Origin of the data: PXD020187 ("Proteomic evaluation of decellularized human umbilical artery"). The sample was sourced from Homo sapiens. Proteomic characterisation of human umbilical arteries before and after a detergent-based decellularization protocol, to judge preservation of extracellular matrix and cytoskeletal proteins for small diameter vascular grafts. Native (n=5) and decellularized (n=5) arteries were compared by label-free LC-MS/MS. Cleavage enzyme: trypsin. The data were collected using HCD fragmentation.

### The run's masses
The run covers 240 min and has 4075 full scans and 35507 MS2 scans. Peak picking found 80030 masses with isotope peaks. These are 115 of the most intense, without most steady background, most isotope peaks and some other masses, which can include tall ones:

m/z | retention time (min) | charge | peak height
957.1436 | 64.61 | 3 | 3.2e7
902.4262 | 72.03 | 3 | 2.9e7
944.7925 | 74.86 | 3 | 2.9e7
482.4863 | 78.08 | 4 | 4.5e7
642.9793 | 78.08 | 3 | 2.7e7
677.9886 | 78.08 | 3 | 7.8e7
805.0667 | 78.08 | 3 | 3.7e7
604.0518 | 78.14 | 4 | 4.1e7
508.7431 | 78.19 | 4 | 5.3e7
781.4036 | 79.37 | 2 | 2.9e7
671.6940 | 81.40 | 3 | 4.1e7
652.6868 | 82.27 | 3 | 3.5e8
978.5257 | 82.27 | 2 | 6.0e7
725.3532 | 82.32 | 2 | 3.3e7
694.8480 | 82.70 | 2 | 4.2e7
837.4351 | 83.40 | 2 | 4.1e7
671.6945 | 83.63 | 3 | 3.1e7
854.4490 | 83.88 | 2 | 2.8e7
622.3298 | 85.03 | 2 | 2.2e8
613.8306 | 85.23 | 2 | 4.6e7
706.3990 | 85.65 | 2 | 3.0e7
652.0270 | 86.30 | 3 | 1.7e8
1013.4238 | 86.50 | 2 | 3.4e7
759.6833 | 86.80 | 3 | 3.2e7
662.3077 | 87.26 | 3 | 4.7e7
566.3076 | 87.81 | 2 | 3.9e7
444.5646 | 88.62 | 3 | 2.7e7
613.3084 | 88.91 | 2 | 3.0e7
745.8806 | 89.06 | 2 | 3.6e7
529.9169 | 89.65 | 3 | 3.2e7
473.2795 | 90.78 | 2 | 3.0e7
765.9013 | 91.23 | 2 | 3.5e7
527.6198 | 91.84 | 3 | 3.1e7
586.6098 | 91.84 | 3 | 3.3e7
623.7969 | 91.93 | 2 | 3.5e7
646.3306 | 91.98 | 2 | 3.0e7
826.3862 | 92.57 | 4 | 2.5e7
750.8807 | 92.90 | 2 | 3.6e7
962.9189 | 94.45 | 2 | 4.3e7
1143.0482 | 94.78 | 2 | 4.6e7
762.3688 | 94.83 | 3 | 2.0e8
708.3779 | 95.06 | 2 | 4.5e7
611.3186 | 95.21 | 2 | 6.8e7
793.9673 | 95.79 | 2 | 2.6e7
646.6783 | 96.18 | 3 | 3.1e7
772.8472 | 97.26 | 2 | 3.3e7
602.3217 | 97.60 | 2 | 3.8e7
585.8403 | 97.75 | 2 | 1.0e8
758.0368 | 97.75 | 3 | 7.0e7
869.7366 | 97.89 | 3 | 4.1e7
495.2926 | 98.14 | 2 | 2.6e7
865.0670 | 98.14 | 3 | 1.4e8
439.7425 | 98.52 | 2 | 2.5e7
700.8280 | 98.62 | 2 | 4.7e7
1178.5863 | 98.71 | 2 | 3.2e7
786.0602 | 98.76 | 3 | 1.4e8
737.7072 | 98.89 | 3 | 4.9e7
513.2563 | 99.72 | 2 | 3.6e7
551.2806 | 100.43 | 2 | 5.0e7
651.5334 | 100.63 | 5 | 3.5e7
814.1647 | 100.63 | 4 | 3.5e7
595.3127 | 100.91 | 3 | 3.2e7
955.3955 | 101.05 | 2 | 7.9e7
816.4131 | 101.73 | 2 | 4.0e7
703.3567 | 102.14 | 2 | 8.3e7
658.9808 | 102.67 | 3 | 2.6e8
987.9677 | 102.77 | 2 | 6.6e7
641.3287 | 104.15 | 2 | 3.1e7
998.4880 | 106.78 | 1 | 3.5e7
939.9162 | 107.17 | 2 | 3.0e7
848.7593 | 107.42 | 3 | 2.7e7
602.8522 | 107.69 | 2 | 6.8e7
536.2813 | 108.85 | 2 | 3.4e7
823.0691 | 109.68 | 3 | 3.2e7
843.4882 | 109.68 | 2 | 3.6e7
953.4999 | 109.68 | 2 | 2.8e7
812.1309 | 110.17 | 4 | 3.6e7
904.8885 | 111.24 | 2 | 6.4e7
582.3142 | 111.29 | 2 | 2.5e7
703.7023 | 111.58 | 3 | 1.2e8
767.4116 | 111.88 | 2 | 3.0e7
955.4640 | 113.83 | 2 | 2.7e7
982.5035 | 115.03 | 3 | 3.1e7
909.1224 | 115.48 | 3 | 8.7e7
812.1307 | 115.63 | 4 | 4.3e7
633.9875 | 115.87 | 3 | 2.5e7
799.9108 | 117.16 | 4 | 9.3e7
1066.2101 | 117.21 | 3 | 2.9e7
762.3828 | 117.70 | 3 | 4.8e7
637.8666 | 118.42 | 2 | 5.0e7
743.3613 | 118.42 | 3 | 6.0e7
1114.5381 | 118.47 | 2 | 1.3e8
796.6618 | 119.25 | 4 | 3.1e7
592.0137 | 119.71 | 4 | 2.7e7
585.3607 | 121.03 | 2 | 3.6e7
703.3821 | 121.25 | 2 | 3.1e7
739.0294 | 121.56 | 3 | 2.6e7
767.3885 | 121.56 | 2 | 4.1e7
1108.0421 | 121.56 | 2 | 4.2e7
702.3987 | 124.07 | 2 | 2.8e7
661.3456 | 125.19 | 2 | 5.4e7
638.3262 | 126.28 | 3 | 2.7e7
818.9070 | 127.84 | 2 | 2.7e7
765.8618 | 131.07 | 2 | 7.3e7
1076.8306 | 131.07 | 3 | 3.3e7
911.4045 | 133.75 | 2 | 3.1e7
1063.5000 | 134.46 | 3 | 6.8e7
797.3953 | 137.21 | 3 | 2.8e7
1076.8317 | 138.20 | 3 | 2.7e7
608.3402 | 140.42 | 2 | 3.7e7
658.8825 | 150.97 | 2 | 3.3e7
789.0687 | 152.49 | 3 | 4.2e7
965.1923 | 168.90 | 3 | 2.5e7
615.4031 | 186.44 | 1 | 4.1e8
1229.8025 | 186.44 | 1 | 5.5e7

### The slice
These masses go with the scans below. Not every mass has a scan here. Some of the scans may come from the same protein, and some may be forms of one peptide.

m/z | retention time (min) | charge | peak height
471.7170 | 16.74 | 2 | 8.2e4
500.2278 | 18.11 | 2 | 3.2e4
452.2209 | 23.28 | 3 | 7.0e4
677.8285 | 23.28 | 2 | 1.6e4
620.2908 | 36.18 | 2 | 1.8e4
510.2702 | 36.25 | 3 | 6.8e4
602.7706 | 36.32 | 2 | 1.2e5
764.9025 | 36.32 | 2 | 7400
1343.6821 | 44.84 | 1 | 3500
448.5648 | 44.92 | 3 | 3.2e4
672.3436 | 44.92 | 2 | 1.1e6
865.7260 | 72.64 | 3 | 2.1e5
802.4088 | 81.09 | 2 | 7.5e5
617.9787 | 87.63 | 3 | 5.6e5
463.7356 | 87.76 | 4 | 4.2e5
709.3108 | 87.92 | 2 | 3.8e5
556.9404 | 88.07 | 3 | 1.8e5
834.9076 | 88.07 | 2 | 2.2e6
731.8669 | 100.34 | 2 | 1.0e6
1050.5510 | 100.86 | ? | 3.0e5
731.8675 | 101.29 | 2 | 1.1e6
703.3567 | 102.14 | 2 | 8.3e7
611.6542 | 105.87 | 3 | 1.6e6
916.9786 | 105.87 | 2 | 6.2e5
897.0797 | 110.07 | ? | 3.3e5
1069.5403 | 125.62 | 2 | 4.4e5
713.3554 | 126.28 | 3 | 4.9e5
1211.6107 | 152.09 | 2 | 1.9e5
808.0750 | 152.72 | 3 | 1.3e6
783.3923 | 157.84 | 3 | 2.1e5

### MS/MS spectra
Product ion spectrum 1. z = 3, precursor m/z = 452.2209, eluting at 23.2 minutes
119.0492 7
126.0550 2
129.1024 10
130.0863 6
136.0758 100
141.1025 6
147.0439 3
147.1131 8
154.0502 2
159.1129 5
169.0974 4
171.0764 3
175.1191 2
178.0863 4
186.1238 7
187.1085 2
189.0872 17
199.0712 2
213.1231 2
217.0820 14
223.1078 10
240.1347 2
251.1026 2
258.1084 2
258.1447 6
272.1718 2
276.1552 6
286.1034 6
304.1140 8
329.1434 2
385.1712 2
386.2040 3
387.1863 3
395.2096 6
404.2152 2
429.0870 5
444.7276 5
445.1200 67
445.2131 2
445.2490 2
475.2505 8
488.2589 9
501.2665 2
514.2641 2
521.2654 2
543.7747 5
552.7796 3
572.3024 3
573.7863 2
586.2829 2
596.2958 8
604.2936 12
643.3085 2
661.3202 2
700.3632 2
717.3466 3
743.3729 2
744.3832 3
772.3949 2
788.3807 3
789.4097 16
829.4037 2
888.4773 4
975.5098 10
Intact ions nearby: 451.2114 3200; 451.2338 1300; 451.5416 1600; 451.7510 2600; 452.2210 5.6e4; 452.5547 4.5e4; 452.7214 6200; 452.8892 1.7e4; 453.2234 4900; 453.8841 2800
Candidates:
#1 YSESVK[+57.0215]EAQEK [moderate, 75%]
What each peak is:
| m/z | ion |
|---|---|
| 136.08 | imm(Y) |
| 189.09 | internal SE-CO |
| 789.41 | y6 |
| 217.08 | internal SE |
| 604.29 | y5 |
| 975.51 | y8 |
| 223.11 | a2 |
| 129.10 | y1-H2O |
| 488.26 | y8(2+) |
| 147.11 | y1 |
| 304.11 | internal SES |
| 596.30 | y10(2+) |
| 475.25 | y4 |
| 130.09 | y1-NH3 |
| 286.10 | internal SES-H2O |
| 258.14 | y2-H2O |
| 276.16 | y2 |
| 395.21 | y6(2+) |
| 159.11 | internal SV-CO |
| 543.77 | y9-H2O(2+) |
| 169.10 | internal SV-H2O |
| 888.48 | y7 |
| 386.20 | y3-H2O |
| 387.19 | y3-NH3 |
| 552.78 | y9(2+) |
| 251.10 | b2 |
| 514.26 | internal K[+57.0215]EAQ |
| 404.22 | y3 |
| 586.28 | y5-H2O |
| 199.07 | internal SE-H2O |
| 501.27 | internal ESVK[+57.0215] |
| 187.11 | internal SV |
| 329.14 | internal EAQ |
| 258.11 | internal QE |

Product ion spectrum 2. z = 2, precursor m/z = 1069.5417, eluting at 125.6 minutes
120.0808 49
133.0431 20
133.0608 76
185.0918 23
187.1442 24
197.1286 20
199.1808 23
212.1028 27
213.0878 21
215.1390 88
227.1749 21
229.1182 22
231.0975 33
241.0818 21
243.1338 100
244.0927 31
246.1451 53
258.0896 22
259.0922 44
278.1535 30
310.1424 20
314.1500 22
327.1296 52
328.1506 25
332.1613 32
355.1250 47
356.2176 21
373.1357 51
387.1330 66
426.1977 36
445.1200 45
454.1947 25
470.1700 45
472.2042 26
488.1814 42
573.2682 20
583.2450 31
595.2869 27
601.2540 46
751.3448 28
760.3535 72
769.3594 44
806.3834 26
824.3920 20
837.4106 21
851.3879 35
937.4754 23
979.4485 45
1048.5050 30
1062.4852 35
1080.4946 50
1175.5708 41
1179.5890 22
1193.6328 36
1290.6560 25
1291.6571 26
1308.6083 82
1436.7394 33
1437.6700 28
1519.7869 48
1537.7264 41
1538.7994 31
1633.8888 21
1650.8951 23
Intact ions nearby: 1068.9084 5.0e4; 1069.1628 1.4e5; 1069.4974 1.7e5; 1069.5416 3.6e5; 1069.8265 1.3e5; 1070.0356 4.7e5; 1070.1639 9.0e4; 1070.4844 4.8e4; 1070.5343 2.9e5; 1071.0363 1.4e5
Candidates:
#1 EENVEIHQTLDQTLLELN [high, 90%]
What each peak is:
| m/z | ion |
|---|---|
| 243.13 | internal EI |
| 215.14 | internal TL |
| 1308.61 | b11 |
| 133.06 | y1 |
| 760.35 | b13-H2O(2+) |
| 246.15 | y2 |
| 373.14 | b3 |
| 1080.49 | b9 |
| 355.13 | b3-H2O |
| 979.45 | b8 |
| 769.36 | b13(2+) |
| 259.09 | b2 |
| 1537.73 | b13 |
| 1175.57 | b10-H2O |
| 1062.49 | b9-H2O |
| 851.39 | b7 |
| 231.10 | a2 |
| 244.09 | internal EN |
| 472.20 | b4 |
| 454.19 | b4-H2O |
| 187.14 | internal TL-CO |
| 199.18 | internal LL-CO |
| 229.12 | y2-NH3 |
| 241.08 | b2-H2O |
| 356.22 | internal LLE |
| 227.17 | internal LL |
| 197.13 | internal TL-H2O |

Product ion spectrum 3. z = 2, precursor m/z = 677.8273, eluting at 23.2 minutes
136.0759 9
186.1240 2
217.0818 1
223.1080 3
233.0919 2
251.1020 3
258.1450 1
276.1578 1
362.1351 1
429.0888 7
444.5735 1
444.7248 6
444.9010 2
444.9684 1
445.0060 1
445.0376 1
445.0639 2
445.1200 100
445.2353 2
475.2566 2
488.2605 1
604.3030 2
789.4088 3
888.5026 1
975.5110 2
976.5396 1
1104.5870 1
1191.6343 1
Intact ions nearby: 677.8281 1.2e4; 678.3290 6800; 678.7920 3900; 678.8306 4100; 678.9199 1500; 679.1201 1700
Candidates:
#1 YSESVK[+57.0215]EAQEK [moderate, 75%]
What each peak is:
| m/z | ion |
|---|---|
| 136.08 | imm(Y) |
| 223.11 | a2 |
| 789.41 | y6 |
| 251.10 | b2 |
| 975.51 | y8 |
| 475.26 | y4 |
| 233.09 | b2-H2O |
| 604.30 | y5 |
| 258.15 | y2-H2O |
| 276.16 | y2 |
| 362.14 | b3-H2O |
| 488.26 | y8(2+) |

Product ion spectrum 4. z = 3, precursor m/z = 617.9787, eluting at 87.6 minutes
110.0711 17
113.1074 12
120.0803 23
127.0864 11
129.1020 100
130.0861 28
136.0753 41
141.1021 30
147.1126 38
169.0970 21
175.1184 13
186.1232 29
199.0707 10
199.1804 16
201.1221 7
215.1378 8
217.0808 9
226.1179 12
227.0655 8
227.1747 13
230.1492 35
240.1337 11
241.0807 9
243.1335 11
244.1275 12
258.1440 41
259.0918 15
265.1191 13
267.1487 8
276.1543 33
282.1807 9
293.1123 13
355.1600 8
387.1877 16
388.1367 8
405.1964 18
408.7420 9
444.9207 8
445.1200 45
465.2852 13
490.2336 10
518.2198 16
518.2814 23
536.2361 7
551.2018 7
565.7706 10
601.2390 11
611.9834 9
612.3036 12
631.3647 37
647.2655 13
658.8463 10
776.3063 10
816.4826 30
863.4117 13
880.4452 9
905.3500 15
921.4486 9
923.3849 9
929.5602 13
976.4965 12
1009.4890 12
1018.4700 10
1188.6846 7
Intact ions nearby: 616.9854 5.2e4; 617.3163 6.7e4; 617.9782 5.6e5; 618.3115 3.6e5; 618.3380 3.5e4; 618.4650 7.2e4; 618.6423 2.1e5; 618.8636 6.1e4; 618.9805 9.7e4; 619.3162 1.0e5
Candidates:
#1 EDKYEEEIK[+57.0215]LLEEK [high, 90%]
What each peak is:
| m/z | ion |
|---|---|
| 129.10 | y1-H2O |
| 258.14 | y2-H2O |
| 136.08 | imm(Y) |
| 147.11 | y1 |
| 631.36 | y5 |
| 276.15 | y2 |
| 816.48 | y6 |
| 130.09 | y1-NH3 |
| 518.28 | y4 |
| 405.20 | y3 |
| 387.19 | y3-H2O |
| 518.22 | b4-H2O |
| 199.18 | internal LL-CO |
| 259.09 | internal EE |
| 905.35 | b7-H2O |
| 647.27 | b5-H2O |
| 265.12 | internal YE-CO |
| 293.11 | internal YE |
| 929.56 | y7 |
| 227.17 | internal LL |
| 465.29 | y7(2+) |
| 244.13 | internal DK |
| 612.30 | p-NH3(3+) |
| 243.13 | internal EI |
| 776.31 | b6-H2O |
| 658.85 | y10(2+) |
| 408.74 | y6(2+) |
| 241.08 | internal EE-H2O |
| 611.98 | p-H2O(3+) |
| 217.08 | a2 |
| 355.16 | b3-H2O |
| 215.14 | internal EI-CO |
| 227.07 | b2-H2O |
| 388.14 | internal EEE |
| 536.24 | b4 |

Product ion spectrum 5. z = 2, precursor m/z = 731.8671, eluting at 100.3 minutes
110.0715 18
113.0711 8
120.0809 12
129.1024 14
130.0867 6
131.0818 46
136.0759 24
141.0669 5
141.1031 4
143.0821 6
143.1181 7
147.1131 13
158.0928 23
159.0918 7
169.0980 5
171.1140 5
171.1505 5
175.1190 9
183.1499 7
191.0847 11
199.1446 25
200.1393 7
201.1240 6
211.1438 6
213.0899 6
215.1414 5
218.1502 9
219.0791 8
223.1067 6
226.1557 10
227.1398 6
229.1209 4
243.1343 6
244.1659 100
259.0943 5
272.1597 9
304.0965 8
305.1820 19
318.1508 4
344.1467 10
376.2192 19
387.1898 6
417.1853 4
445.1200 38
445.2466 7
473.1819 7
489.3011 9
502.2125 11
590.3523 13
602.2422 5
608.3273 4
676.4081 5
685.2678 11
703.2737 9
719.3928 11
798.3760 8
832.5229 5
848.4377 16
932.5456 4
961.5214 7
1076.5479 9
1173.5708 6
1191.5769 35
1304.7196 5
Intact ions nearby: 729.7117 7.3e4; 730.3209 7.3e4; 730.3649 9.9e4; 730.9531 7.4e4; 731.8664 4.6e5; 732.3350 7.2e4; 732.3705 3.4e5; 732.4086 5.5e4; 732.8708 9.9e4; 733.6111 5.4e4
Candidates:
#1 [+57.0215]-TIDDLEETLASAK [low, 50%]
What each peak is:
| m/z | ion |
|---|---|
| 244.17 | a2 |
| 131.08 | a1 |
| 1191.58 | y11 |
| 376.22 | y4 |
| 305.18 | y3 |
| 848.44 | y8 |
| 129.10 | y1-H2O |
| 147.11 | y1 |
| 590.35 | y6 |
| 502.21 | b4 |
| 719.39 | y7 |
| 344.15 | internal IDD |
| 489.30 | y5 |
| 1076.55 | y10 |
| 218.15 | y2 |
| 272.16 | b2 |
| 961.52 | y9 |
| 200.14 | y2-H2O |
| 201.12 | y2-NH3 |
| 130.09 | y1-NH3 |
| 243.13 | internal LE |
| 1173.57 | y11-H2O |
| 387.19 | b3 |
| 215.14 | internal TL |
| 259.09 | internal EE |

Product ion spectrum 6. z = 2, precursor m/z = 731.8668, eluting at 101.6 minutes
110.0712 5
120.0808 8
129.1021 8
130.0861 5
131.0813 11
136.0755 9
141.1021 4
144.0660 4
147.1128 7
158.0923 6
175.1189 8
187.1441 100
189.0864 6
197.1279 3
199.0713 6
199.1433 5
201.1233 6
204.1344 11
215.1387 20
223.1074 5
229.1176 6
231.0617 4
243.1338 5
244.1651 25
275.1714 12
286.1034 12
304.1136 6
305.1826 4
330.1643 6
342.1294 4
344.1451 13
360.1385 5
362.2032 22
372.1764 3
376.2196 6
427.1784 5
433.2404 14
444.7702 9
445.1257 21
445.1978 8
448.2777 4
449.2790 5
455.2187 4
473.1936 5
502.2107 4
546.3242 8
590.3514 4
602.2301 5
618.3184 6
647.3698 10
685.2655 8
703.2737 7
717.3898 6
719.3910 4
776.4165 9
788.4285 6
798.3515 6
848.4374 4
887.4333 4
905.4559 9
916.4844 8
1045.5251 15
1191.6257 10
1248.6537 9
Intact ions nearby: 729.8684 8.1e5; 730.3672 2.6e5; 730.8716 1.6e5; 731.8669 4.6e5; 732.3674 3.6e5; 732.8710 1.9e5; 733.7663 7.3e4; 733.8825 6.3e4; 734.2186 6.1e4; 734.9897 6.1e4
Candidates: no confident match

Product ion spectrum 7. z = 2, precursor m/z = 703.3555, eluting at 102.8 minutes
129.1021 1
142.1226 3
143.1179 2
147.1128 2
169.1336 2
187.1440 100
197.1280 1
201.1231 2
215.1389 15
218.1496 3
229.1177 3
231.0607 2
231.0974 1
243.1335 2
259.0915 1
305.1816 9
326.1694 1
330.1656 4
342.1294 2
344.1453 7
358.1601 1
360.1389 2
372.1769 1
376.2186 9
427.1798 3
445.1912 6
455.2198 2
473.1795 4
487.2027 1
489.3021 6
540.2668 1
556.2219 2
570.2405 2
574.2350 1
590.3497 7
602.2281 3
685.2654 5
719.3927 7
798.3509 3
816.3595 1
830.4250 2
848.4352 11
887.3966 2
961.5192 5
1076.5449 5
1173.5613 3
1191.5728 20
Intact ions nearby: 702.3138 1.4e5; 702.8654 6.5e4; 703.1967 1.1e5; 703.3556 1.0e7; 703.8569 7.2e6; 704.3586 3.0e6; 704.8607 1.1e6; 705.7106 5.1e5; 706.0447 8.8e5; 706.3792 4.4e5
Candidates:
#1 TIDDLEETLASAK [very high, 99%]
What each peak is:
| m/z | ion |
|---|---|
| 187.14 | a2 |
| 1191.57 | y11 |
| 215.14 | b2 |
| 848.44 | y8 |
| 305.18 | y3 |
| 376.22 | y4 |
| 719.39 | y7 |
| 590.35 | y6 |
| 344.15 | internal IDD |
| 445.19 | b4 |
| 489.30 | y5 |
| 961.52 | y9 |
| 1076.54 | y10 |
| 330.17 | b3 |
| 798.35 | b7-H2O |
| 218.15 | y2 |
| 1173.56 | y11-H2O |
| 229.12 | internal ID |
| 427.18 | b4-H2O |
| 147.11 | y1 |
| 360.14 | internal EET |
| 342.13 | internal EET-H2O |
| 201.12 | y2-NH3 |
| 830.43 | y8-H2O |
| 231.06 | internal DD |
| 243.13 | internal LE |
| 816.36 | b7 |
| 129.10 | y1-H2O |
| 259.09 | internal EE |
| 487.20 | internal DLEE |
| 358.16 | internal DLE |
| 231.10 | internal ET |
| 197.13 | b2-H2O |
| 372.18 | internal LEE |
| 540.27 | b5-H2O |

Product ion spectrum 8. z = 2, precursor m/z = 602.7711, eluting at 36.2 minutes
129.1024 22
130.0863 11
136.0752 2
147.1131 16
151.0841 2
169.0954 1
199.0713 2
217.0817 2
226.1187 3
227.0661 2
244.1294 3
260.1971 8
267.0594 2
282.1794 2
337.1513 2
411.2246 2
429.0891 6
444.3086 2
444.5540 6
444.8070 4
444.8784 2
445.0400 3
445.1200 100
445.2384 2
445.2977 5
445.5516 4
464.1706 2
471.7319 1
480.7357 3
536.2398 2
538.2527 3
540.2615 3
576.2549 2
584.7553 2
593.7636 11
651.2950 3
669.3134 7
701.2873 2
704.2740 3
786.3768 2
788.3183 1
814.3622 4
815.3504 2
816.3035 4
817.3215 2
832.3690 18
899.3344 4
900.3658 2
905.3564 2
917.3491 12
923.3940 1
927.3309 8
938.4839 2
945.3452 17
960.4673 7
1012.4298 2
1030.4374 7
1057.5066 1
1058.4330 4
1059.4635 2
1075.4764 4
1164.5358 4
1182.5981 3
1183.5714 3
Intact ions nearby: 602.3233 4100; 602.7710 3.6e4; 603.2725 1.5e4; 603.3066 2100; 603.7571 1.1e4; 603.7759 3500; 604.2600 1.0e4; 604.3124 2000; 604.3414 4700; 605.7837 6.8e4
Candidates:
#1 EDKYEEEIK + a sodium ion in place of a proton (+21.982 Da) (site open) [high, 90%]
What each peak is:
| m/z | ion |
|---|---|
| 129.10 | y1-H2O |
| 832.37 | y6 |
| 945.35 | b7 |
| 147.11 | y1 |
| 917.35 | a7 |
| 130.09 | y1-NH3 |
| 593.76 | p-H2O(2+) |
| 260.20 | y2 |
| 927.33 | b7-H2O |
| 1030.44 | a8 |
| 960.47 | y7 |
| 669.31 | y5 |
| 814.36 | y6-H2O |
| 1075.48 | y8 |
| 1058.43 | b8 |
| 540.26 | y4 |
| 538.25 | y8(2+) |
| 480.74 | y7(2+) |
| 651.30 | y5-H2O |
| 136.08 | imm(Y) |
| 815.35 | y6-NH3 |
| 227.07 | b2-H2O |
| 217.08 | a2 |
| 464.17 | b7-H2O(2+) |
| 411.22 | y3 |
| 536.24 | b4 |
| 471.73 | y7-H2O(2+) |

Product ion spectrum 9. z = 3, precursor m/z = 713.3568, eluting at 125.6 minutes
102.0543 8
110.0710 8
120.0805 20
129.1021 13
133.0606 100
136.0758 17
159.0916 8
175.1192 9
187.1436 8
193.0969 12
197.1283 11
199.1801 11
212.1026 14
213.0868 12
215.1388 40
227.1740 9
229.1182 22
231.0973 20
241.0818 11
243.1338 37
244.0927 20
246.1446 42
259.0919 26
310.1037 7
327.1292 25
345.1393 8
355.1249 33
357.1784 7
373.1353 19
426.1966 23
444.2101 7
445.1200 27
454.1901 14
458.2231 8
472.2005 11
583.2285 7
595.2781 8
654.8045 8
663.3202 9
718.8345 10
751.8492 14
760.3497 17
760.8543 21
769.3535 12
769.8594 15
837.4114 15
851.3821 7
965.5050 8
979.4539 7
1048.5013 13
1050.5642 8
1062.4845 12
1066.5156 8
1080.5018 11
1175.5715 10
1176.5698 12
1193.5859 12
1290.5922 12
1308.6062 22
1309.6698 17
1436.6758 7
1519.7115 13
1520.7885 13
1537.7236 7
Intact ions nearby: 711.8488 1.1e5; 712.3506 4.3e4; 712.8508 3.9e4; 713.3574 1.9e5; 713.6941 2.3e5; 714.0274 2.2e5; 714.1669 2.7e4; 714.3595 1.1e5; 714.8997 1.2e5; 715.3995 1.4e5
Same neutral mass as scan 2, at another charge and at about the same time. Recurring here: scan 2's b7, b8, b9, b11, b13, b13(2+), y1 and y2.
Candidates:
#1 EENVEIHQTLDQTLLELN [very high, 99%]
What each peak is:
| m/z | ion |
|---|---|
| 133.06 | y1 |
| 246.14 | y2 |
| 215.14 | internal TL |
| 243.13 | internal EI |
| 355.12 | b3-H2O |
| 259.09 | b2 |
| 426.20 | b7(2+) |
| 1308.61 | b11 |
| 229.12 | y2-NH3 |
| 760.85 | b13-NH3(2+) |
| 244.09 | internal EN |
| 231.10 | a2 |
| 373.14 | b3 |
| 760.35 | b13-H2O(2+) |
| 769.86 | b13(2+)+i |
| 454.19 | b4-H2O |
| 1519.71 | b13-H2O |
| 1520.79 | y13-NH3 |
| 1193.59 | b10 |
| 1176.57 | b10-NH3 |
| 1290.59 | b11-H2O |
| 769.35 | b13(2+) |
| 1062.48 | b9-H2O |
| 197.13 | internal TL-H2O |
| 472.20 | b4 |
| 1080.50 | b9 |
| 241.08 | b2-H2O |
| 199.18 | internal LL-CO |
| 718.83 | b12(2+) |
| 1175.57 | b10-H2O |
| 227.17 | internal LL |
| 110.07 | imm(H) |
| 187.14 | internal TL-CO |
| 102.05 | a1 |
| 654.80 | b11(2+) |
| 458.22 | internal QTLD |
| 345.14 | a3 |
| 444.21 | a4 |
| 1436.68 | b12 |
| 851.38 | b7 |
| 583.23 | b5-H2O |
| 1537.72 | b13 |
| 357.18 | y3-H2O |
| 979.45 | b8 |

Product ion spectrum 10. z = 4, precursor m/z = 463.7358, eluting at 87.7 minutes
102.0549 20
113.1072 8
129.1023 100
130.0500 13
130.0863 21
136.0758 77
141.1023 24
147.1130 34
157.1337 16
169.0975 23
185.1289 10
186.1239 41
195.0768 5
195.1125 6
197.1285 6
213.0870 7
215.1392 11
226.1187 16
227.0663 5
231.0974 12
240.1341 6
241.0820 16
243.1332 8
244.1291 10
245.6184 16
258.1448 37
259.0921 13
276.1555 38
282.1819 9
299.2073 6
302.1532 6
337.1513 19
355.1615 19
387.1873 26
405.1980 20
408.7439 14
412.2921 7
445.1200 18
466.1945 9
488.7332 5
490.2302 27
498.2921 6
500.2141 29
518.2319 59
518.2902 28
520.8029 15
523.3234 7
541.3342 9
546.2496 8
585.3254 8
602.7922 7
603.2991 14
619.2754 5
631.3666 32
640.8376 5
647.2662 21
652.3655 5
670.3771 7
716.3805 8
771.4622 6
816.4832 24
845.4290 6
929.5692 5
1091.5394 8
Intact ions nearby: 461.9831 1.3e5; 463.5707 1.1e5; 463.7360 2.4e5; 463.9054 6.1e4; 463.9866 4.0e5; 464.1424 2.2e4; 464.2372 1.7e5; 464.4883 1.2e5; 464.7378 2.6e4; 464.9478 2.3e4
Same neutral mass as scan 4, in a different charge state and at about the same time. The peaks in common include scan 4's y1, y2, y3, y5, y6, y6(2+) and y7.
Candidates:
#1 EDKYEEEIK[+57.0215]LLEEK [high, 90%]
What each peak is:
| m/z | ion |
|---|---|
| 129.10 | y1-H2O |
| 136.08 | imm(Y) |
| 276.16 | y2 |
| 258.14 | y2-H2O |
| 147.11 | y1 |
| 631.37 | y5 |
| 387.19 | y3-H2O |
| 816.48 | y6 |
| 130.09 | y1-NH3 |
| 647.27 | b5-H2O |
| 102.05 | a1 |
| 405.20 | y3 |
| 355.16 | b3-H2O |
| 241.08 | internal EE-H2O |
| 520.80 | y8-H2O(2+) |
| 408.74 | y6(2+) |
| 259.09 | internal EE |
| 231.10 | internal EE-CO |
| 215.14 | internal EI-CO |
| 244.13 | internal DK |
| 541.33 | internal EIK[+57.0215]L |
| 585.33 | y9-H2O(2+) |
| 243.13 | internal EI |
| 412.29 | internal IK[+57.0215]L |
| 299.21 | internal IK[+57.0215] |
| 929.57 | y7 |
| 227.07 | b2-H2O |

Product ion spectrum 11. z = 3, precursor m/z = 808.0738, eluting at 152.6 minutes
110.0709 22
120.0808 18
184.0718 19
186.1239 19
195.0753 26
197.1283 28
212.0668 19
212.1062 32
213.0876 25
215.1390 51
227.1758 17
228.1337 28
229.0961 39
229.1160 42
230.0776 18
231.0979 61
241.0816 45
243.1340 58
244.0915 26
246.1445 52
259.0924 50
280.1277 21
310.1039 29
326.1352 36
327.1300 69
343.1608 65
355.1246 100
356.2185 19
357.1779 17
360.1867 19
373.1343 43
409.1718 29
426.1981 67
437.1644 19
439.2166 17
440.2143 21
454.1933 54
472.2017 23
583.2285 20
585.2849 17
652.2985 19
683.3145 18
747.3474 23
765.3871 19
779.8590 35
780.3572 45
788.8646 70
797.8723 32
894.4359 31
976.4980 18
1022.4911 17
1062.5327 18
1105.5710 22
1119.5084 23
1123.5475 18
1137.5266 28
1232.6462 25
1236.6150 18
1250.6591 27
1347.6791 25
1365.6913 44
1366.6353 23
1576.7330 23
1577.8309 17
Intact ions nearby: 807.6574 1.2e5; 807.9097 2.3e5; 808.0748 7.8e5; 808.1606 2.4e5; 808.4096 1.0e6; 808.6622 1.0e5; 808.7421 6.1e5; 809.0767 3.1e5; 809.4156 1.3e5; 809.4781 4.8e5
Candidates:
#1 EENVEIH[+57.0215]QTLDQTLLELNNL [very low, 35%]
What each peak is:
| m/z | ion |
|---|---|
| 355.12 | b3-H2O |
| 788.86 | b13-H2O(2+) |
| 343.16 | y3-NH3 |
| 231.10 | a2 |
| 243.13 | internal EI |
| 454.19 | b4-H2O |
| 246.14 | y2 |
| 215.14 | internal TL |
| 259.09 | b2 |
| 241.08 | b2-H2O |
| 373.13 | b3 |
| 229.12 | y2-NH3 |
| 797.87 | b13(2+) |
| 228.13 | y2-H2O |
| 1137.53 | b9 |
| 197.13 | internal TL-H2O |
| 244.09 | internal EN |
| 472.20 | b4 |
| 747.35 | b12(2+) |
| 1576.73 | b13-H2O |
| 1119.51 | b9-H2O |
| 110.07 | imm(H) |
| 583.23 | b5-H2O |
| 360.19 | y3 |
| 356.22 | internal LLE |
| 683.31 | b11(2+) |
| 357.18 | internal LDQ |
| 585.28 | y5-NH3 |
| 227.18 | internal LL |

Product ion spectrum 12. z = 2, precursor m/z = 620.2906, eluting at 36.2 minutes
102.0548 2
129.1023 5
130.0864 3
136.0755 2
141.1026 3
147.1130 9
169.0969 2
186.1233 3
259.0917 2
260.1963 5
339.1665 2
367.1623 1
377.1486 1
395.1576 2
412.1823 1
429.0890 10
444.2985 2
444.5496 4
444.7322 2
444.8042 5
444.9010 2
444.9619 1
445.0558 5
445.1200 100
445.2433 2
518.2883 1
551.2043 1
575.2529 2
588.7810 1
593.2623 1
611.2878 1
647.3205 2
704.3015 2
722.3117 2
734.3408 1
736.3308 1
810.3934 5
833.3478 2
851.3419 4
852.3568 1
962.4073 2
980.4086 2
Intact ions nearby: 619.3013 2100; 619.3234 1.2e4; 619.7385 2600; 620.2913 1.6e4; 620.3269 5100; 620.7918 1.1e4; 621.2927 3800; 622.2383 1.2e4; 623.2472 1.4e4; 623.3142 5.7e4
Candidates:
#1 [+57.0215]-EDKYEEEIK [low, 40%]
#2 EDK[+57.0215]YEEEIK [very low, 30%]
These differ only in where the modification sits.
What each peak is, assuming the first:
| m/z | ion |
|---|---|
| 147.11 | y1 |
| 129.10 | y1-H2O |
| 810.39 | y6 |
| 260.20 | y2 |
| 851.34 | b6 |
| 130.09 | y1-NH3 |
| 647.32 | y5 |
| 833.35 | b6-H2O |
| 722.31 | b5 |
| 704.30 | b5-H2O |
| 136.08 | imm(Y) |
| 575.25 | b4-H2O |
| 102.05 | imm(E) |
| 593.26 | b4 |
| 611.29 | p-H2O(2+) |
| 518.29 | y4 |
| 412.18 | b3-H2O |

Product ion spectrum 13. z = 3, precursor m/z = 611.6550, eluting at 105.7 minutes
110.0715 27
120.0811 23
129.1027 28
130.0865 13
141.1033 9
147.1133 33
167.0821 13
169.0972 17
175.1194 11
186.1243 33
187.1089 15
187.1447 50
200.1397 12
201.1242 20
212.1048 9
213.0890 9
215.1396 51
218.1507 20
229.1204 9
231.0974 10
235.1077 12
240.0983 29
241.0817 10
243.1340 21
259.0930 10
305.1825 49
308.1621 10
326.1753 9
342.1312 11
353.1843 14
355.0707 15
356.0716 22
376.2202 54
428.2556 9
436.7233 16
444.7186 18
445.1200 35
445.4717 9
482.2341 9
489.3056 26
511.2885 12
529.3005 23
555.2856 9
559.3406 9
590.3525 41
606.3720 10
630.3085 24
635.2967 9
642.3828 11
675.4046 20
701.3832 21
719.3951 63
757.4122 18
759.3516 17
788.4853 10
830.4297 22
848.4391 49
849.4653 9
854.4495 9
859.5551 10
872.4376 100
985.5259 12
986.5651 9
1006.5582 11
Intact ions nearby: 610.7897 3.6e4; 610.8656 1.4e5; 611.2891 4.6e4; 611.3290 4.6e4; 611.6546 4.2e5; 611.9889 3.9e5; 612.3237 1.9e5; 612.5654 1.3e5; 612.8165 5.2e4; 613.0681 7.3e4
Against scan 7, this peptide measures about 427.25 Da heavier. Shared peaks include that scan's y1, y2, y3, y4, y5, y6, y7 and y8. Moved by the same mass: scan 7's b2 to 642.38 (b5 here), b3 to 757.41 (b6 here), b4 to 872.44 (b7 here).
Candidates:
#1 LEK[+57.0215]TIDDLEETLASAK [moderate, 65%]
#2 [+57.0215]-LEKTIDDLEETLASAK [very low, 5%]
These differ only in where the modification sits.
What each peak is, assuming the first:
| m/z | ion |
|---|---|
| 872.44 | b7 |
| 719.40 | y7 |
| 376.22 | y4 |
| 215.14 | a2 |
| 305.18 | y3 |
| 848.44 | y8 |
| 590.35 | y6 |
| 147.11 | y1 |
| 129.10 | y1-H2O |
| 489.31 | y5 |
| 529.30 | b4 |
| 830.43 | y8-H2O |
| 243.13 | b2 |
| 701.38 | y7-H2O |
| 218.15 | y2 |
| 201.12 | y2-NH3 |
| 757.41 | b6 |
| 436.72 | b7(2+) |
| 130.09 | y1-NH3 |
| 985.53 | b8 |
| 200.14 | y2-H2O |
| 511.29 | b4-H2O |
| 642.38 | b5 |
| 259.09 | internal EE |
| 241.08 | internal EE-H2O |
| 231.10 | internal ET |
| 428.26 | b3 |
| 213.09 | internal ET-H2O |
| 229.12 | internal ID |

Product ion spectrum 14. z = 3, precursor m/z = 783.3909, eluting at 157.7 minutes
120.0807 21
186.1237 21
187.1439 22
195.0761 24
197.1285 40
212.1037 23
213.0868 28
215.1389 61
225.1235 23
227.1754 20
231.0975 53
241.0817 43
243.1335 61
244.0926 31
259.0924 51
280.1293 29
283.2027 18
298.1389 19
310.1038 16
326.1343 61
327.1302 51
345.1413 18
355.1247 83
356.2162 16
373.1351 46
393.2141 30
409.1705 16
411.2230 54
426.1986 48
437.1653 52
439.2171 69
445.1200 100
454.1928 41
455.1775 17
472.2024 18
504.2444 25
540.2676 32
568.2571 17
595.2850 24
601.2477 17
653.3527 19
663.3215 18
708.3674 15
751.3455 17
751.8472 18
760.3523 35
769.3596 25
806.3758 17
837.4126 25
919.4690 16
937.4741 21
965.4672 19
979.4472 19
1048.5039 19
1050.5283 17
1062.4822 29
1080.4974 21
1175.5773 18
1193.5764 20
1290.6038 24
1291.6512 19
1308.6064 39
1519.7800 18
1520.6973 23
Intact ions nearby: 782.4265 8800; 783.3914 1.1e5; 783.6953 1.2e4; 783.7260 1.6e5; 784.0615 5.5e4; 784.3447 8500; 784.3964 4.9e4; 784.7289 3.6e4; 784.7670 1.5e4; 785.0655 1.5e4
Candidates:
#1 EENVEIHQTLDQTLLELNN[-17.0265]L [very low, 35%]
#2 EENVEIHQTLDQTLLELN[-17.0265]NL [very low, 35%]
These differ only in where the modification sits.
What each peak is, assuming the first:
| m/z | ion |
|---|---|
| 355.12 | b3-H2O |
| 439.22 | y4-NH3 |
| 326.13 | y3-NH3 |
| 215.14 | internal TL |
| 243.13 | internal EI |
| 231.10 | a2 |
| 259.09 | b2 |
| 426.20 | b7(2+) |
| 373.14 | b3 |
| 241.08 | b2-H2O |
| 454.19 | b4-H2O |
| 197.13 | internal TL-H2O |
| 1308.61 | b11 |
| 760.35 | b13-H2O(2+) |
| 244.09 | internal EN |
| 1062.48 | b9-H2O |
| 769.36 | b13(2+) |
| 1290.60 | b11-H2O |
| 1520.70 | b13-NH3 |
| 225.12 | internal EI-H2O |
| 187.14 | internal TL-CO |
| 1080.50 | b9 |
| 227.18 | internal LL |
| 1193.58 | b10 |
| 979.45 | b8 |
| 1175.58 | b10-H2O |
| 345.14 | a3 |
| 472.20 | b4 |
| 568.26 | y5-NH3 |
| 455.18 | b4-NH3 |
| 601.25 | b5 |
| 356.22 | internal LLE |

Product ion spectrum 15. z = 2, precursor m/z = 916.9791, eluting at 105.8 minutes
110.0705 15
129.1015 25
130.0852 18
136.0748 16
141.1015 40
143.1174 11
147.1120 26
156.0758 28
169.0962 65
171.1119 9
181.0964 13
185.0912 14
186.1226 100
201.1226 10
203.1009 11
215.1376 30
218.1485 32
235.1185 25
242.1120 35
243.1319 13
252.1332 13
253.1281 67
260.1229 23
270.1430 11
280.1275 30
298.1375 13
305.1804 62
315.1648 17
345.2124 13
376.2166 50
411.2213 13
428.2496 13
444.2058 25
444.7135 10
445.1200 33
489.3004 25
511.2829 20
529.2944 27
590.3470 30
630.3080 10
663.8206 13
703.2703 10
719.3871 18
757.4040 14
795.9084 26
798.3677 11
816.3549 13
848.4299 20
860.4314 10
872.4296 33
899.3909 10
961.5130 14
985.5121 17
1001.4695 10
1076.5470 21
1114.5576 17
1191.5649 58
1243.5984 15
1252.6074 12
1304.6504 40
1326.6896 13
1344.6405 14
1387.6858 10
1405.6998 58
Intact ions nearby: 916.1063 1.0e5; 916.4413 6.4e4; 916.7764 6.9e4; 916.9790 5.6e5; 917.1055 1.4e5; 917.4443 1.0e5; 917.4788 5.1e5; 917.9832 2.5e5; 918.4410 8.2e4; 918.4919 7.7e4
Candidates: unidentified

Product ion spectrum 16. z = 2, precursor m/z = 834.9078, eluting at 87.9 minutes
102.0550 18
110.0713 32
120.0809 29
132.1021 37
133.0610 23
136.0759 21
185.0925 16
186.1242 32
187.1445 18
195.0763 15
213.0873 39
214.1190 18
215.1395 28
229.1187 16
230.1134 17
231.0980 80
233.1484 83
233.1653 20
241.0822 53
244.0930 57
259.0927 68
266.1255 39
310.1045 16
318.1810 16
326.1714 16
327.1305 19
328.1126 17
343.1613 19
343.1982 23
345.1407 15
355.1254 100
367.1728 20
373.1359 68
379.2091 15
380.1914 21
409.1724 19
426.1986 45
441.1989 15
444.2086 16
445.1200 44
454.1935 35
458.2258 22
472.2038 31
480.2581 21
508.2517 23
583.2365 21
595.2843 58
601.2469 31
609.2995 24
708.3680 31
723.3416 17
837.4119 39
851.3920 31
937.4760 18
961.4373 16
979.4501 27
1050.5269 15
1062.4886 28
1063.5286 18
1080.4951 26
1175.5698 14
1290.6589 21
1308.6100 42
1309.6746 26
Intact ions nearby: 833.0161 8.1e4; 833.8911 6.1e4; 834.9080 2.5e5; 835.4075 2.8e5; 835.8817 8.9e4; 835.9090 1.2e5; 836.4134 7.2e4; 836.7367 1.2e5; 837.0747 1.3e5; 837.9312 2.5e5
Compared with scan 9, this peptide measures about 469.25 Da lighter. The peaks in common include scan 9's b2, b3, b4, b7, b7(2+), b8, b9 and b11.
Candidates:
#1 EENVEIHQTLDQTL [very high, 99%]
What each peak is:
| m/z | ion |
|---|---|
| 355.13 | b3-H2O |
| 233.15 | y2 |
| 231.10 | a2 |
| 259.09 | b2 |
| 373.14 | b3 |
| 244.09 | internal EN |
| 241.08 | b2-H2O |
| 426.20 | b7(2+) |
| 1308.61 | b11 |
| 266.13 | internal HQ |
| 132.10 | y1 |
| 454.19 | b4-H2O |
| 186.12 | internal NV-CO |
| 110.07 | imm(H) |
| 851.39 | b7 |
| 601.25 | b5 |
| 472.20 | b4 |
| 1062.49 | b9-H2O |
| 215.14 | y2-H2O |
| 979.45 | b8 |
| 1080.50 | b9 |
| 508.25 | internal EIHQ |
| 343.20 | y3-H2O |
| 458.23 | y4-H2O |
| 480.26 | internal IHQT |
| 583.24 | b5-H2O |
| 380.19 | internal EIH |
| 367.17 | internal HQT |
| 343.16 | internal ENV |
| 214.12 | internal NV |
| 102.06 | a1 |
| 937.48 | y8-H2O |
| 230.11 | internal QT |
| 229.12 | internal VE |
| 961.44 | b8-H2O |
| 444.21 | a4 |
| 345.14 | a3 |
| 379.21 | internal IHQ |
| 1175.57 | b10-H2O |

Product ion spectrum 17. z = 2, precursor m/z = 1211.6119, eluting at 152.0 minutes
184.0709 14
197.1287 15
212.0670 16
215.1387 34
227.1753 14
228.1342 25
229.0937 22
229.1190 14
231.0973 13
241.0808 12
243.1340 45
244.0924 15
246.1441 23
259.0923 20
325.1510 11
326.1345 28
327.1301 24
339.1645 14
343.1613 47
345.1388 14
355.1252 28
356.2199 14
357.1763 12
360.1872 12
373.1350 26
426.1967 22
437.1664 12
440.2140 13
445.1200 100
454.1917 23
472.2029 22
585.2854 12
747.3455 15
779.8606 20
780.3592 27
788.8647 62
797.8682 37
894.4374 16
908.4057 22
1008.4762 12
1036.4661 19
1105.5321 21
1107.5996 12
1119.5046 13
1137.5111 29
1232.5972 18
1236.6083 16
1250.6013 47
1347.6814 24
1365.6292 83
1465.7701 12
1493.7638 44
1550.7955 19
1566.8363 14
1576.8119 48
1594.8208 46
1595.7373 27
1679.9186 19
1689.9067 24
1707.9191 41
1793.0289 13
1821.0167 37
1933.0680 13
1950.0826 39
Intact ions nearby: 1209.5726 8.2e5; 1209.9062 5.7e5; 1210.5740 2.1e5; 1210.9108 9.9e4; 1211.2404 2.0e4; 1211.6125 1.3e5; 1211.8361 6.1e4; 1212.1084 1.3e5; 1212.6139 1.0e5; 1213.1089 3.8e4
Compared with scan 2, the neutral mass is about 284.14 Da heavier. Shared peaks include scan 2's b2, b3 and b4.
Candidates:
#1 EENVEIH[+57.0215]QTLDQTLLELNNL [moderate, 65%]
#2 EENVE[+57.0215]IHQTLDQTLLELNNL [very low, 5%]
These differ only in where the modification sits.
What each peak is, assuming the first:
| m/z | ion |
|---|---|
| 1365.63 | b11 |
| 788.86 | b13-H2O(2+) |
| 1250.60 | b10 |
| 343.16 | y3-NH3 |
| 797.87 | b13(2+) |
| 1137.51 | b9 |
| 355.13 | b3-H2O |
| 373.14 | b3 |
| 228.13 | y2-H2O |
| 454.19 | b4-H2O |
| 246.14 | y2 |
| 472.20 | b4 |
| 908.41 | b7 |
| 259.09 | b2 |
| 1036.47 | b8 |
| 1232.60 | b10-H2O |
| 747.35 | b12(2+) |
| 229.12 | y2-NH3 |
| 356.22 | internal LLE |
| 345.14 | a3 |
| 1119.50 | b9-H2O |
| 231.10 | a2 |
| 585.29 | y5-NH3 |
| 360.19 | y3 |
| 241.08 | b2-H2O |
| 357.18 | internal LDQ |
| 1008.48 | a8 |

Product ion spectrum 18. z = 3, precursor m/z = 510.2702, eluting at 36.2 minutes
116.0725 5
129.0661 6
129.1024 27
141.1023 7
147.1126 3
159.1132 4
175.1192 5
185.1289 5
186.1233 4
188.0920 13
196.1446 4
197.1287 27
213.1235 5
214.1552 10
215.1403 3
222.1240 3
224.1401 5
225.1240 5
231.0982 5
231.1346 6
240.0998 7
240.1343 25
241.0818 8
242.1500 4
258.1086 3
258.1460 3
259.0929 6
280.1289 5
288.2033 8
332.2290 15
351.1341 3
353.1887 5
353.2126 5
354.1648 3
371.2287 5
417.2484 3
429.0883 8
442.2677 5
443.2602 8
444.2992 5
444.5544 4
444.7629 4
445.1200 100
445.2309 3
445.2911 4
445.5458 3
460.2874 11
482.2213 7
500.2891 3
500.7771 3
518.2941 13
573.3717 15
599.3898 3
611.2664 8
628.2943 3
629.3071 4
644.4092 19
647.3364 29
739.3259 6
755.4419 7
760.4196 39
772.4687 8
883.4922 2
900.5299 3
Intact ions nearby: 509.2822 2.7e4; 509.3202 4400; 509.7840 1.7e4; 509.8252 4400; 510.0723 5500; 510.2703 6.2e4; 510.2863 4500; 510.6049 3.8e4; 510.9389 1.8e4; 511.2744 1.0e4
Candidates:
#1 QLEEEQQALQK[+57.0215]K [high, 90%]
What each peak is:
| m/z | ion |
|---|---|
| 129.10 | y1-H2O |
| 644.41 | y5 |
| 332.23 | y2 |
| 573.37 | y4 |
| 460.29 | y3 |
| 214.16 | a2 |
| 443.26 | y3-NH3 |
| 611.27 | b5-H2O |
| 772.47 | y6 |
| 755.44 | y6-NH3 |
| 482.22 | b4-H2O |
| 739.33 | b6-H2O |
| 224.14 | b2-H2O |
| 225.12 | b2-NH3 |
| 242.15 | b2 |
| 147.11 | y1 |
| 354.16 | b3-NH3 |
| 900.53 | y7 |
| 883.49 | y7-NH3 |

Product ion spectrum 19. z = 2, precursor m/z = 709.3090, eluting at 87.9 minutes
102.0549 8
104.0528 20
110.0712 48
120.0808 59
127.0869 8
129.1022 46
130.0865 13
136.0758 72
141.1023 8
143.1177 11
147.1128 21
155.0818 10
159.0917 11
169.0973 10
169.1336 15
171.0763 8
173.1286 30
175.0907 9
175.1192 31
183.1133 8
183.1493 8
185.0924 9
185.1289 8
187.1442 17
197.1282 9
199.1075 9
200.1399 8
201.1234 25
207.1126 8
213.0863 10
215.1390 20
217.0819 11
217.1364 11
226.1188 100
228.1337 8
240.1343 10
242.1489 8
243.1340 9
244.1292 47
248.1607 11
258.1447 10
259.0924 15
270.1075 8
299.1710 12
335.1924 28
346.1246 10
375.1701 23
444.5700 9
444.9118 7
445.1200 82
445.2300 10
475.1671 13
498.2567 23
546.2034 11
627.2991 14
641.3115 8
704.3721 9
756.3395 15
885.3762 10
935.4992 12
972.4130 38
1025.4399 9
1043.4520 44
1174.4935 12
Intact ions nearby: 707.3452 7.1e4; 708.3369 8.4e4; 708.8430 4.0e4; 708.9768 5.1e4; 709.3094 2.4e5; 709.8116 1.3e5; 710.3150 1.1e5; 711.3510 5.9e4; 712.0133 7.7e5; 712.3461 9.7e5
Candidates:
#1 [+43.0058]-SLMASEEEYSTK [high, 85%]
What each peak is:
| m/z | ion |
|---|---|
| 226.12 | b2-H2O |
| 136.08 | imm(Y) |
| 244.13 | b2 |
| 129.10 | y1-H2O |
| 1043.45 | y9 |
| 972.41 | y8 |
| 335.19 | y3 |
| 498.26 | y4 |
| 375.17 | b3 |
| 147.11 | y1 |
| 104.05 | imm(M) |
| 259.09 | internal EE |
| 756.34 | y6 |
| 627.30 | y5 |
| 475.17 | internal SEEE |
| 130.09 | y1-NH3 |
| 1174.49 | y10 |
| 217.08 | internal SE |
| 248.16 | y2 |
| 885.38 | y7 |
| 346.12 | internal SEE |
| 1025.44 | y9-H2O |
| 102.05 | imm(E) |

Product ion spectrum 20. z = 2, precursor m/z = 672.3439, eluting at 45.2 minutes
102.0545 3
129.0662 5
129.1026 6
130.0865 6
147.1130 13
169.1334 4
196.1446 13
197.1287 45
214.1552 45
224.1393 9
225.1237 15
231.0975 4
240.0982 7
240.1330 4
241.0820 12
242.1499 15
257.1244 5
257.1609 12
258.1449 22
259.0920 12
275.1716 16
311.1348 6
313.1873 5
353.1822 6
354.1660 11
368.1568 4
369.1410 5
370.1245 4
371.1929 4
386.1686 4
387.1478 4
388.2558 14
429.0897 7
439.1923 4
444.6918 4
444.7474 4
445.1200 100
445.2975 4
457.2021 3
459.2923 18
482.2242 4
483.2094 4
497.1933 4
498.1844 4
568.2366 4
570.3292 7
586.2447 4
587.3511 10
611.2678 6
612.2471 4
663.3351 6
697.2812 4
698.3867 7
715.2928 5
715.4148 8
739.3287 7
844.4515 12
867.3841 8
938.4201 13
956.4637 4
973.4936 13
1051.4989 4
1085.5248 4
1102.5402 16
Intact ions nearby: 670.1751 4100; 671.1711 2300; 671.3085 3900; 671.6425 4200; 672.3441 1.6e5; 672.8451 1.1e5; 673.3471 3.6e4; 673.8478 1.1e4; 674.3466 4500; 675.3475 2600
Relative to scan 18, this peptide measures about 185.12 Da lighter. The peaks in common include scan 18's b2 and y1. Moved by the same mass: scan 18's y3 to 275.17 (y2 here), y4 to 388.26 (y3 here), y5 to 459.29 (y4 here), y6 to 587.35 (y5 here), y7 to 715.41 (y6 here).
Candidates:
#1 QLEEEQQALQK [very high, 99%]
What each peak is:
| m/z | ion |
|---|---|
| 214.16 | a2 |
| 258.14 | y2-NH3 |
| 459.29 | y4 |
| 1102.54 | y9 |
| 275.17 | y2 |
| 242.15 | b2 |
| 225.12 | b2-NH3 |
| 388.26 | y3 |
| 973.49 | y8 |
| 938.42 | b8-H2O |
| 147.11 | y1 |
| 241.08 | internal EE-H2O |
| 259.09 | internal EE |
| 844.45 | y7 |
| 257.16 | y2-H2O |
| 354.17 | b3-NH3 |
| 587.35 | y5 |
| 224.14 | b2-H2O |
| 867.38 | b7-H2O |
| 715.41 | y6 |
| 698.39 | y6-NH3 |
| 739.33 | b6-H2O |
| 570.33 | y5-NH3 |
| 663.34 | p-H2O(2+) |
| 129.10 | y1-H2O |
| 130.09 | y1-NH3 |
| 611.27 | b5-H2O |
| 353.18 | b3-H2O |
| 257.12 | internal QQ |
| 313.19 | internal QAL |
| 483.21 | b4-NH3 |
| 371.19 | b3 |
| 482.22 | b4-H2O |
| 956.46 | y8-NH3 |
| 368.16 | internal EQQ-H2O |
| 1051.50 | b9-H2O |
| 231.10 | internal EE-CO |
| 612.25 | b5-NH3 |
| 386.17 | internal EQQ |
| 457.20 | internal EQQA |
| 102.05 | imm(E) |

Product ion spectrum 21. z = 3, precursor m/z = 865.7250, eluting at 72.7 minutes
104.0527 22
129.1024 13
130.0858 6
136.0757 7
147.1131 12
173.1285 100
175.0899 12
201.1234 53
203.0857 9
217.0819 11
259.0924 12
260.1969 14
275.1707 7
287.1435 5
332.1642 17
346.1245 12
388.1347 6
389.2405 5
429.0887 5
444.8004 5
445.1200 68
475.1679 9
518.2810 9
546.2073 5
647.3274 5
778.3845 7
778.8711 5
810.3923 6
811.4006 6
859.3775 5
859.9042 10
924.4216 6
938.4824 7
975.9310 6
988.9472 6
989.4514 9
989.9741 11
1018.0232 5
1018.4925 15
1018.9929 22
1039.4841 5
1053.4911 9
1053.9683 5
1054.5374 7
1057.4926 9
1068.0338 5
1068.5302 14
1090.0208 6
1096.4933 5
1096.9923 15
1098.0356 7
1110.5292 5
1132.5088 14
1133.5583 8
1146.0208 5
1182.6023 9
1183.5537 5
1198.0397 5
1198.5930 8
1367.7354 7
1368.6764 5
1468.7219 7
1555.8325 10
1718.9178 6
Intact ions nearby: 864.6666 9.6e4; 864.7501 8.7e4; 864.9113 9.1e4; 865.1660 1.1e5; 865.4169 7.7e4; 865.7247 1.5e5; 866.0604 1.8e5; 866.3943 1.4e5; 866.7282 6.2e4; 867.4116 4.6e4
Candidates:
#1 SLMASEEEYSTKED[+57.0215]KYEEEIK [very low, 30%]
#2 SLMASEEEYSTK[+57.0215]EDKYEEEIK [very low, 20%]
#3 SLMASEEEYSTKEDK[+57.0215]YEEEIK [very low, 20%]
These differ only in where the modification sits.
What each peak is, assuming the first:
| m/z | ion |
|---|---|
| 173.13 | a2 |
| 201.12 | b2 |
| 104.05 | imm(M) |
| 332.16 | b3 |
| 1096.99 | y17(2+) |
| 1132.51 | y18(2+) |
| 260.20 | y2 |
| 129.10 | y1-H2O |
| 175.09 | internal MA-CO |
| 147.11 | y1 |
| 346.12 | internal SEE |
| 259.09 | internal EE |
| 217.08 | internal SE |
| 859.90 | y13(2+) |
| 989.45 | y15(2+)+i |
| 1053.49 | y16(2+) |
| 475.17 | internal SEEE |
| 518.28 | y4 |
| 203.09 | internal MA |
| 938.48 | y7 |
| 136.08 | imm(Y) |
| 1468.72 | y11 |
| 778.38 | y12(2+) |
| 388.13 | internal EEE |
| 811.40 | y6+i |
| 810.39 | y6 |
| 988.95 | y15(2+) |
| 130.09 | y1-NH3 |
| 924.42 | y14(2+) |
| 1198.04 | y19(2+) |
| 389.24 | y3 |
| 1110.53 | y8 |
| 647.33 | y5 |

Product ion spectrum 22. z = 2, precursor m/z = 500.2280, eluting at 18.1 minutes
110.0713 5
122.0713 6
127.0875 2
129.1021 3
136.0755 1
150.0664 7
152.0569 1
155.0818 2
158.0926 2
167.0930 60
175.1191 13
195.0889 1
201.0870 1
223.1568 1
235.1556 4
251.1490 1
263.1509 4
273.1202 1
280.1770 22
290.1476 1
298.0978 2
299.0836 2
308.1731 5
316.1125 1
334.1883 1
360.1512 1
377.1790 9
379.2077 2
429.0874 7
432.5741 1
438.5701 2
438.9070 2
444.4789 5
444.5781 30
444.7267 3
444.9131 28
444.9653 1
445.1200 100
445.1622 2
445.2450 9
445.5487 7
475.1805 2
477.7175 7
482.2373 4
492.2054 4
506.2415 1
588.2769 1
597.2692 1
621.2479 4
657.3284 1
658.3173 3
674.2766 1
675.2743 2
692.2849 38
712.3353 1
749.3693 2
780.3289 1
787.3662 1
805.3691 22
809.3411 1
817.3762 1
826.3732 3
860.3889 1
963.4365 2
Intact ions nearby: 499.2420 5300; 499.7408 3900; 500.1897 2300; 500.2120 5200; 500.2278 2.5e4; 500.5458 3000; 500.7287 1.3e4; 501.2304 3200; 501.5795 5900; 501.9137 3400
Candidates:
#1 [+57.0215]-HIAEDSDR [moderate, 65%]
#2 H[+57.0215]IAEDSDR [very low, 20%]
These differ only in where the modification sits.
What each peak is, assuming the first:
| m/z | ion |
|---|---|
| 167.09 | a1 |
| 692.28 | y6 |
| 280.18 | a2 |
| 805.37 | y7 |
| 175.12 | y1 |
| 377.18 | y3 |
| 110.07 | imm(H) |
| 308.17 | b2 |
| 492.21 | y4 |
| 621.25 | y5 |
| 158.09 | y1-NH3 |
| 475.18 | y4-NH3 |
| 379.21 | b3 |
| 201.09 | internal AE |
| 316.11 | internal AED |
| 674.28 | y6-H2O |
| 787.37 | y7-H2O |
| 290.15 | y2 |
| 273.12 | y2-NH3 |
| 360.15 | y3-NH3 |
| 195.09 | b1 |

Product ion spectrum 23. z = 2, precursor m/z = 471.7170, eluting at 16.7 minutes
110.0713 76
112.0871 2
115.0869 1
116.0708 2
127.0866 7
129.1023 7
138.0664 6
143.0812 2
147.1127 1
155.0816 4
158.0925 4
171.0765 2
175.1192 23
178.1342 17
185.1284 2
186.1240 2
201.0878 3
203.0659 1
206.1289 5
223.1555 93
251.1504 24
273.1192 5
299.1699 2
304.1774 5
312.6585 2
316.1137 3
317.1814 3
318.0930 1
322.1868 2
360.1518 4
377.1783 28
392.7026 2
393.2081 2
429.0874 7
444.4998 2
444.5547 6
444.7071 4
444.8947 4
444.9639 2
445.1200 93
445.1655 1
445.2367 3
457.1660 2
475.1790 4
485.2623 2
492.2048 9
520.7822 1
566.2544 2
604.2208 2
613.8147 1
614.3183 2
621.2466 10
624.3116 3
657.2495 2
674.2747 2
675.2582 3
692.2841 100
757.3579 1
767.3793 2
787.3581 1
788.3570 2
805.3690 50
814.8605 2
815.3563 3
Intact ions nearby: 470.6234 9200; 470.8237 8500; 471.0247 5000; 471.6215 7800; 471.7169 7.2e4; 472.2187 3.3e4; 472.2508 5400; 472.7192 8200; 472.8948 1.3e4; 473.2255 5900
Candidates:
#1 HIAEDSDR [very high, 99%]
What each peak is:
| m/z | ion |
|---|---|
| 692.28 | y6 |
| 223.16 | a2 |
| 110.07 | imm(H) |
| 805.37 | y7 |
| 377.18 | y3 |
| 251.15 | b2 |
| 175.12 | y1 |
| 621.25 | y5 |
| 492.20 | y4 |
| 304.18 | b3-H2O |
| 273.12 | y2-NH3 |
| 158.09 | y1-NH3 |
| 360.15 | y3-NH3 |
| 475.18 | y4-NH3 |
| 675.26 | y6-NH3 |
| 316.11 | internal AED |
| 201.09 | internal AE |
| 604.22 | y5-NH3 |
| 185.13 | internal IA |
| 674.27 | y6-H2O |
| 112.09 | imm(R-NH3) |
| 322.19 | b3 |
| 566.25 | b5 |
| 787.36 | y7-H2O |
| 203.07 | internal DS |
| 318.09 | internal DSD |

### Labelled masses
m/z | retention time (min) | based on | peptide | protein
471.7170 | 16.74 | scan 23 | HIAEDSDR | TPM2 (or a close relative)
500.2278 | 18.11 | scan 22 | [+57.0215]-HIAEDSDR (site uncertain) | TPM2 (or a close relative)
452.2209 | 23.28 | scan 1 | YSESVK[+57.0215]EAQEK (uncertain) | TPM2 (or a close relative), if the peptide is right
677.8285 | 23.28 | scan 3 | YSESVK[+57.0215]EAQEK (uncertain) | TPM2 (or a close relative), if the peptide is right
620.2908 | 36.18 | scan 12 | [+57.0215]-EDKYEEEIK (only a guess) | TPM2 (or a close relative), if the peptide is right
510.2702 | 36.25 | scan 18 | QLEEEQQALQK[+57.0215]K | TPM2 (or a close relative)
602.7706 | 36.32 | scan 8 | EDKYEEEIK with a sodium ion in place of a proton (+21.982 Da); the site is not settled | TPM2 (or a close relative)
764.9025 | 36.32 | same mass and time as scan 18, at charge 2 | QLEEEQQALQK[+57.0215]K | TPM2 (or a close relative)
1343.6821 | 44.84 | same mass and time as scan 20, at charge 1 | QLEEEQQALQK | TPM2 (or a close relative)
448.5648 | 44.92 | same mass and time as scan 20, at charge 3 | QLEEEQQALQK | TPM2 (or a close relative)
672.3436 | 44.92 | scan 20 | QLEEEQQALQK | TPM2 (or a close relative)
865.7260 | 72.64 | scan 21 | SLMASEEEYSTKED[+57.0215]KYEEEIK (only a guess) | TPM2 (or a close relative), if the peptide is right
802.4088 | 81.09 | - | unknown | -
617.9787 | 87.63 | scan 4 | EDKYEEEIK[+57.0215]LLEEK | TPM2 (or a close relative)
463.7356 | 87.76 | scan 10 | EDKYEEEIK[+57.0215]LLEEK | TPM2 (or a close relative)
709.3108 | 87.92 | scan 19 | [+43.0058]-SLMASEEEYSTK | TPM2 (or a close relative)
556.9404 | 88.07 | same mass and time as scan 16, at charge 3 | EENVEIHQTLDQTL | TPM2 (or a close relative)
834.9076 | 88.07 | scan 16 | EENVEIHQTLDQTL | TPM2 (or a close relative)
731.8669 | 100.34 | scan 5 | [+57.0215]-TIDDLEETLASAK (only a guess) | TPM2 (or a close relative), if the peptide is right
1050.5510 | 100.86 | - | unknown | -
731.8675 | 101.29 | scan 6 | unknown | -
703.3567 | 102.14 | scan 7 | TIDDLEETLASAK | TPM2 (or a close relative)
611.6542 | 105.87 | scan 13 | LEK[+57.0215]TIDDLEETLASAK (uncertain) | TPM2 (or a close relative), if the peptide is right
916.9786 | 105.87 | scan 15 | unknown | -
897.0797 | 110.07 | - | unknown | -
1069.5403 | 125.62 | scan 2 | EENVEIHQTLDQTLLELN | TPM2 (or a close relative)
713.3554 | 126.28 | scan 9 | EENVEIHQTLDQTLLELN | TPM2 (or a close relative)
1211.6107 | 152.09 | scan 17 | EENVEIH[+57.0215]QTLDQTLLELNNL (uncertain) | TPM2 (or a close relative), if the peptide is right
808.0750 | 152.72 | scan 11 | EENVEIH[+57.0215]QTLDQTLLELNNL (only a guess) | TPM2 (or a close relative), if the peptide is right
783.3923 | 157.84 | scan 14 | EENVEIHQTLDQTLLELNN[-17.0265]L (only a guess) | TPM2 (or a close relative), if the peptide is right

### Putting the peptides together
- Scans 2, 4, 7, 8, 9, 10, 16, 18, 19, 20, 22 and 23: 9 peptides of Isoform 2 of Tropomyosin beta chain (TPM2, P07951-2). These scans cover residues 38-49, 153-160, 206-231 and 252-282 of its 284 residues. Each could also come from a close relative. Scans 1, 3, 5, 11, 12, 13, 14, 17 and 21 may belong here too.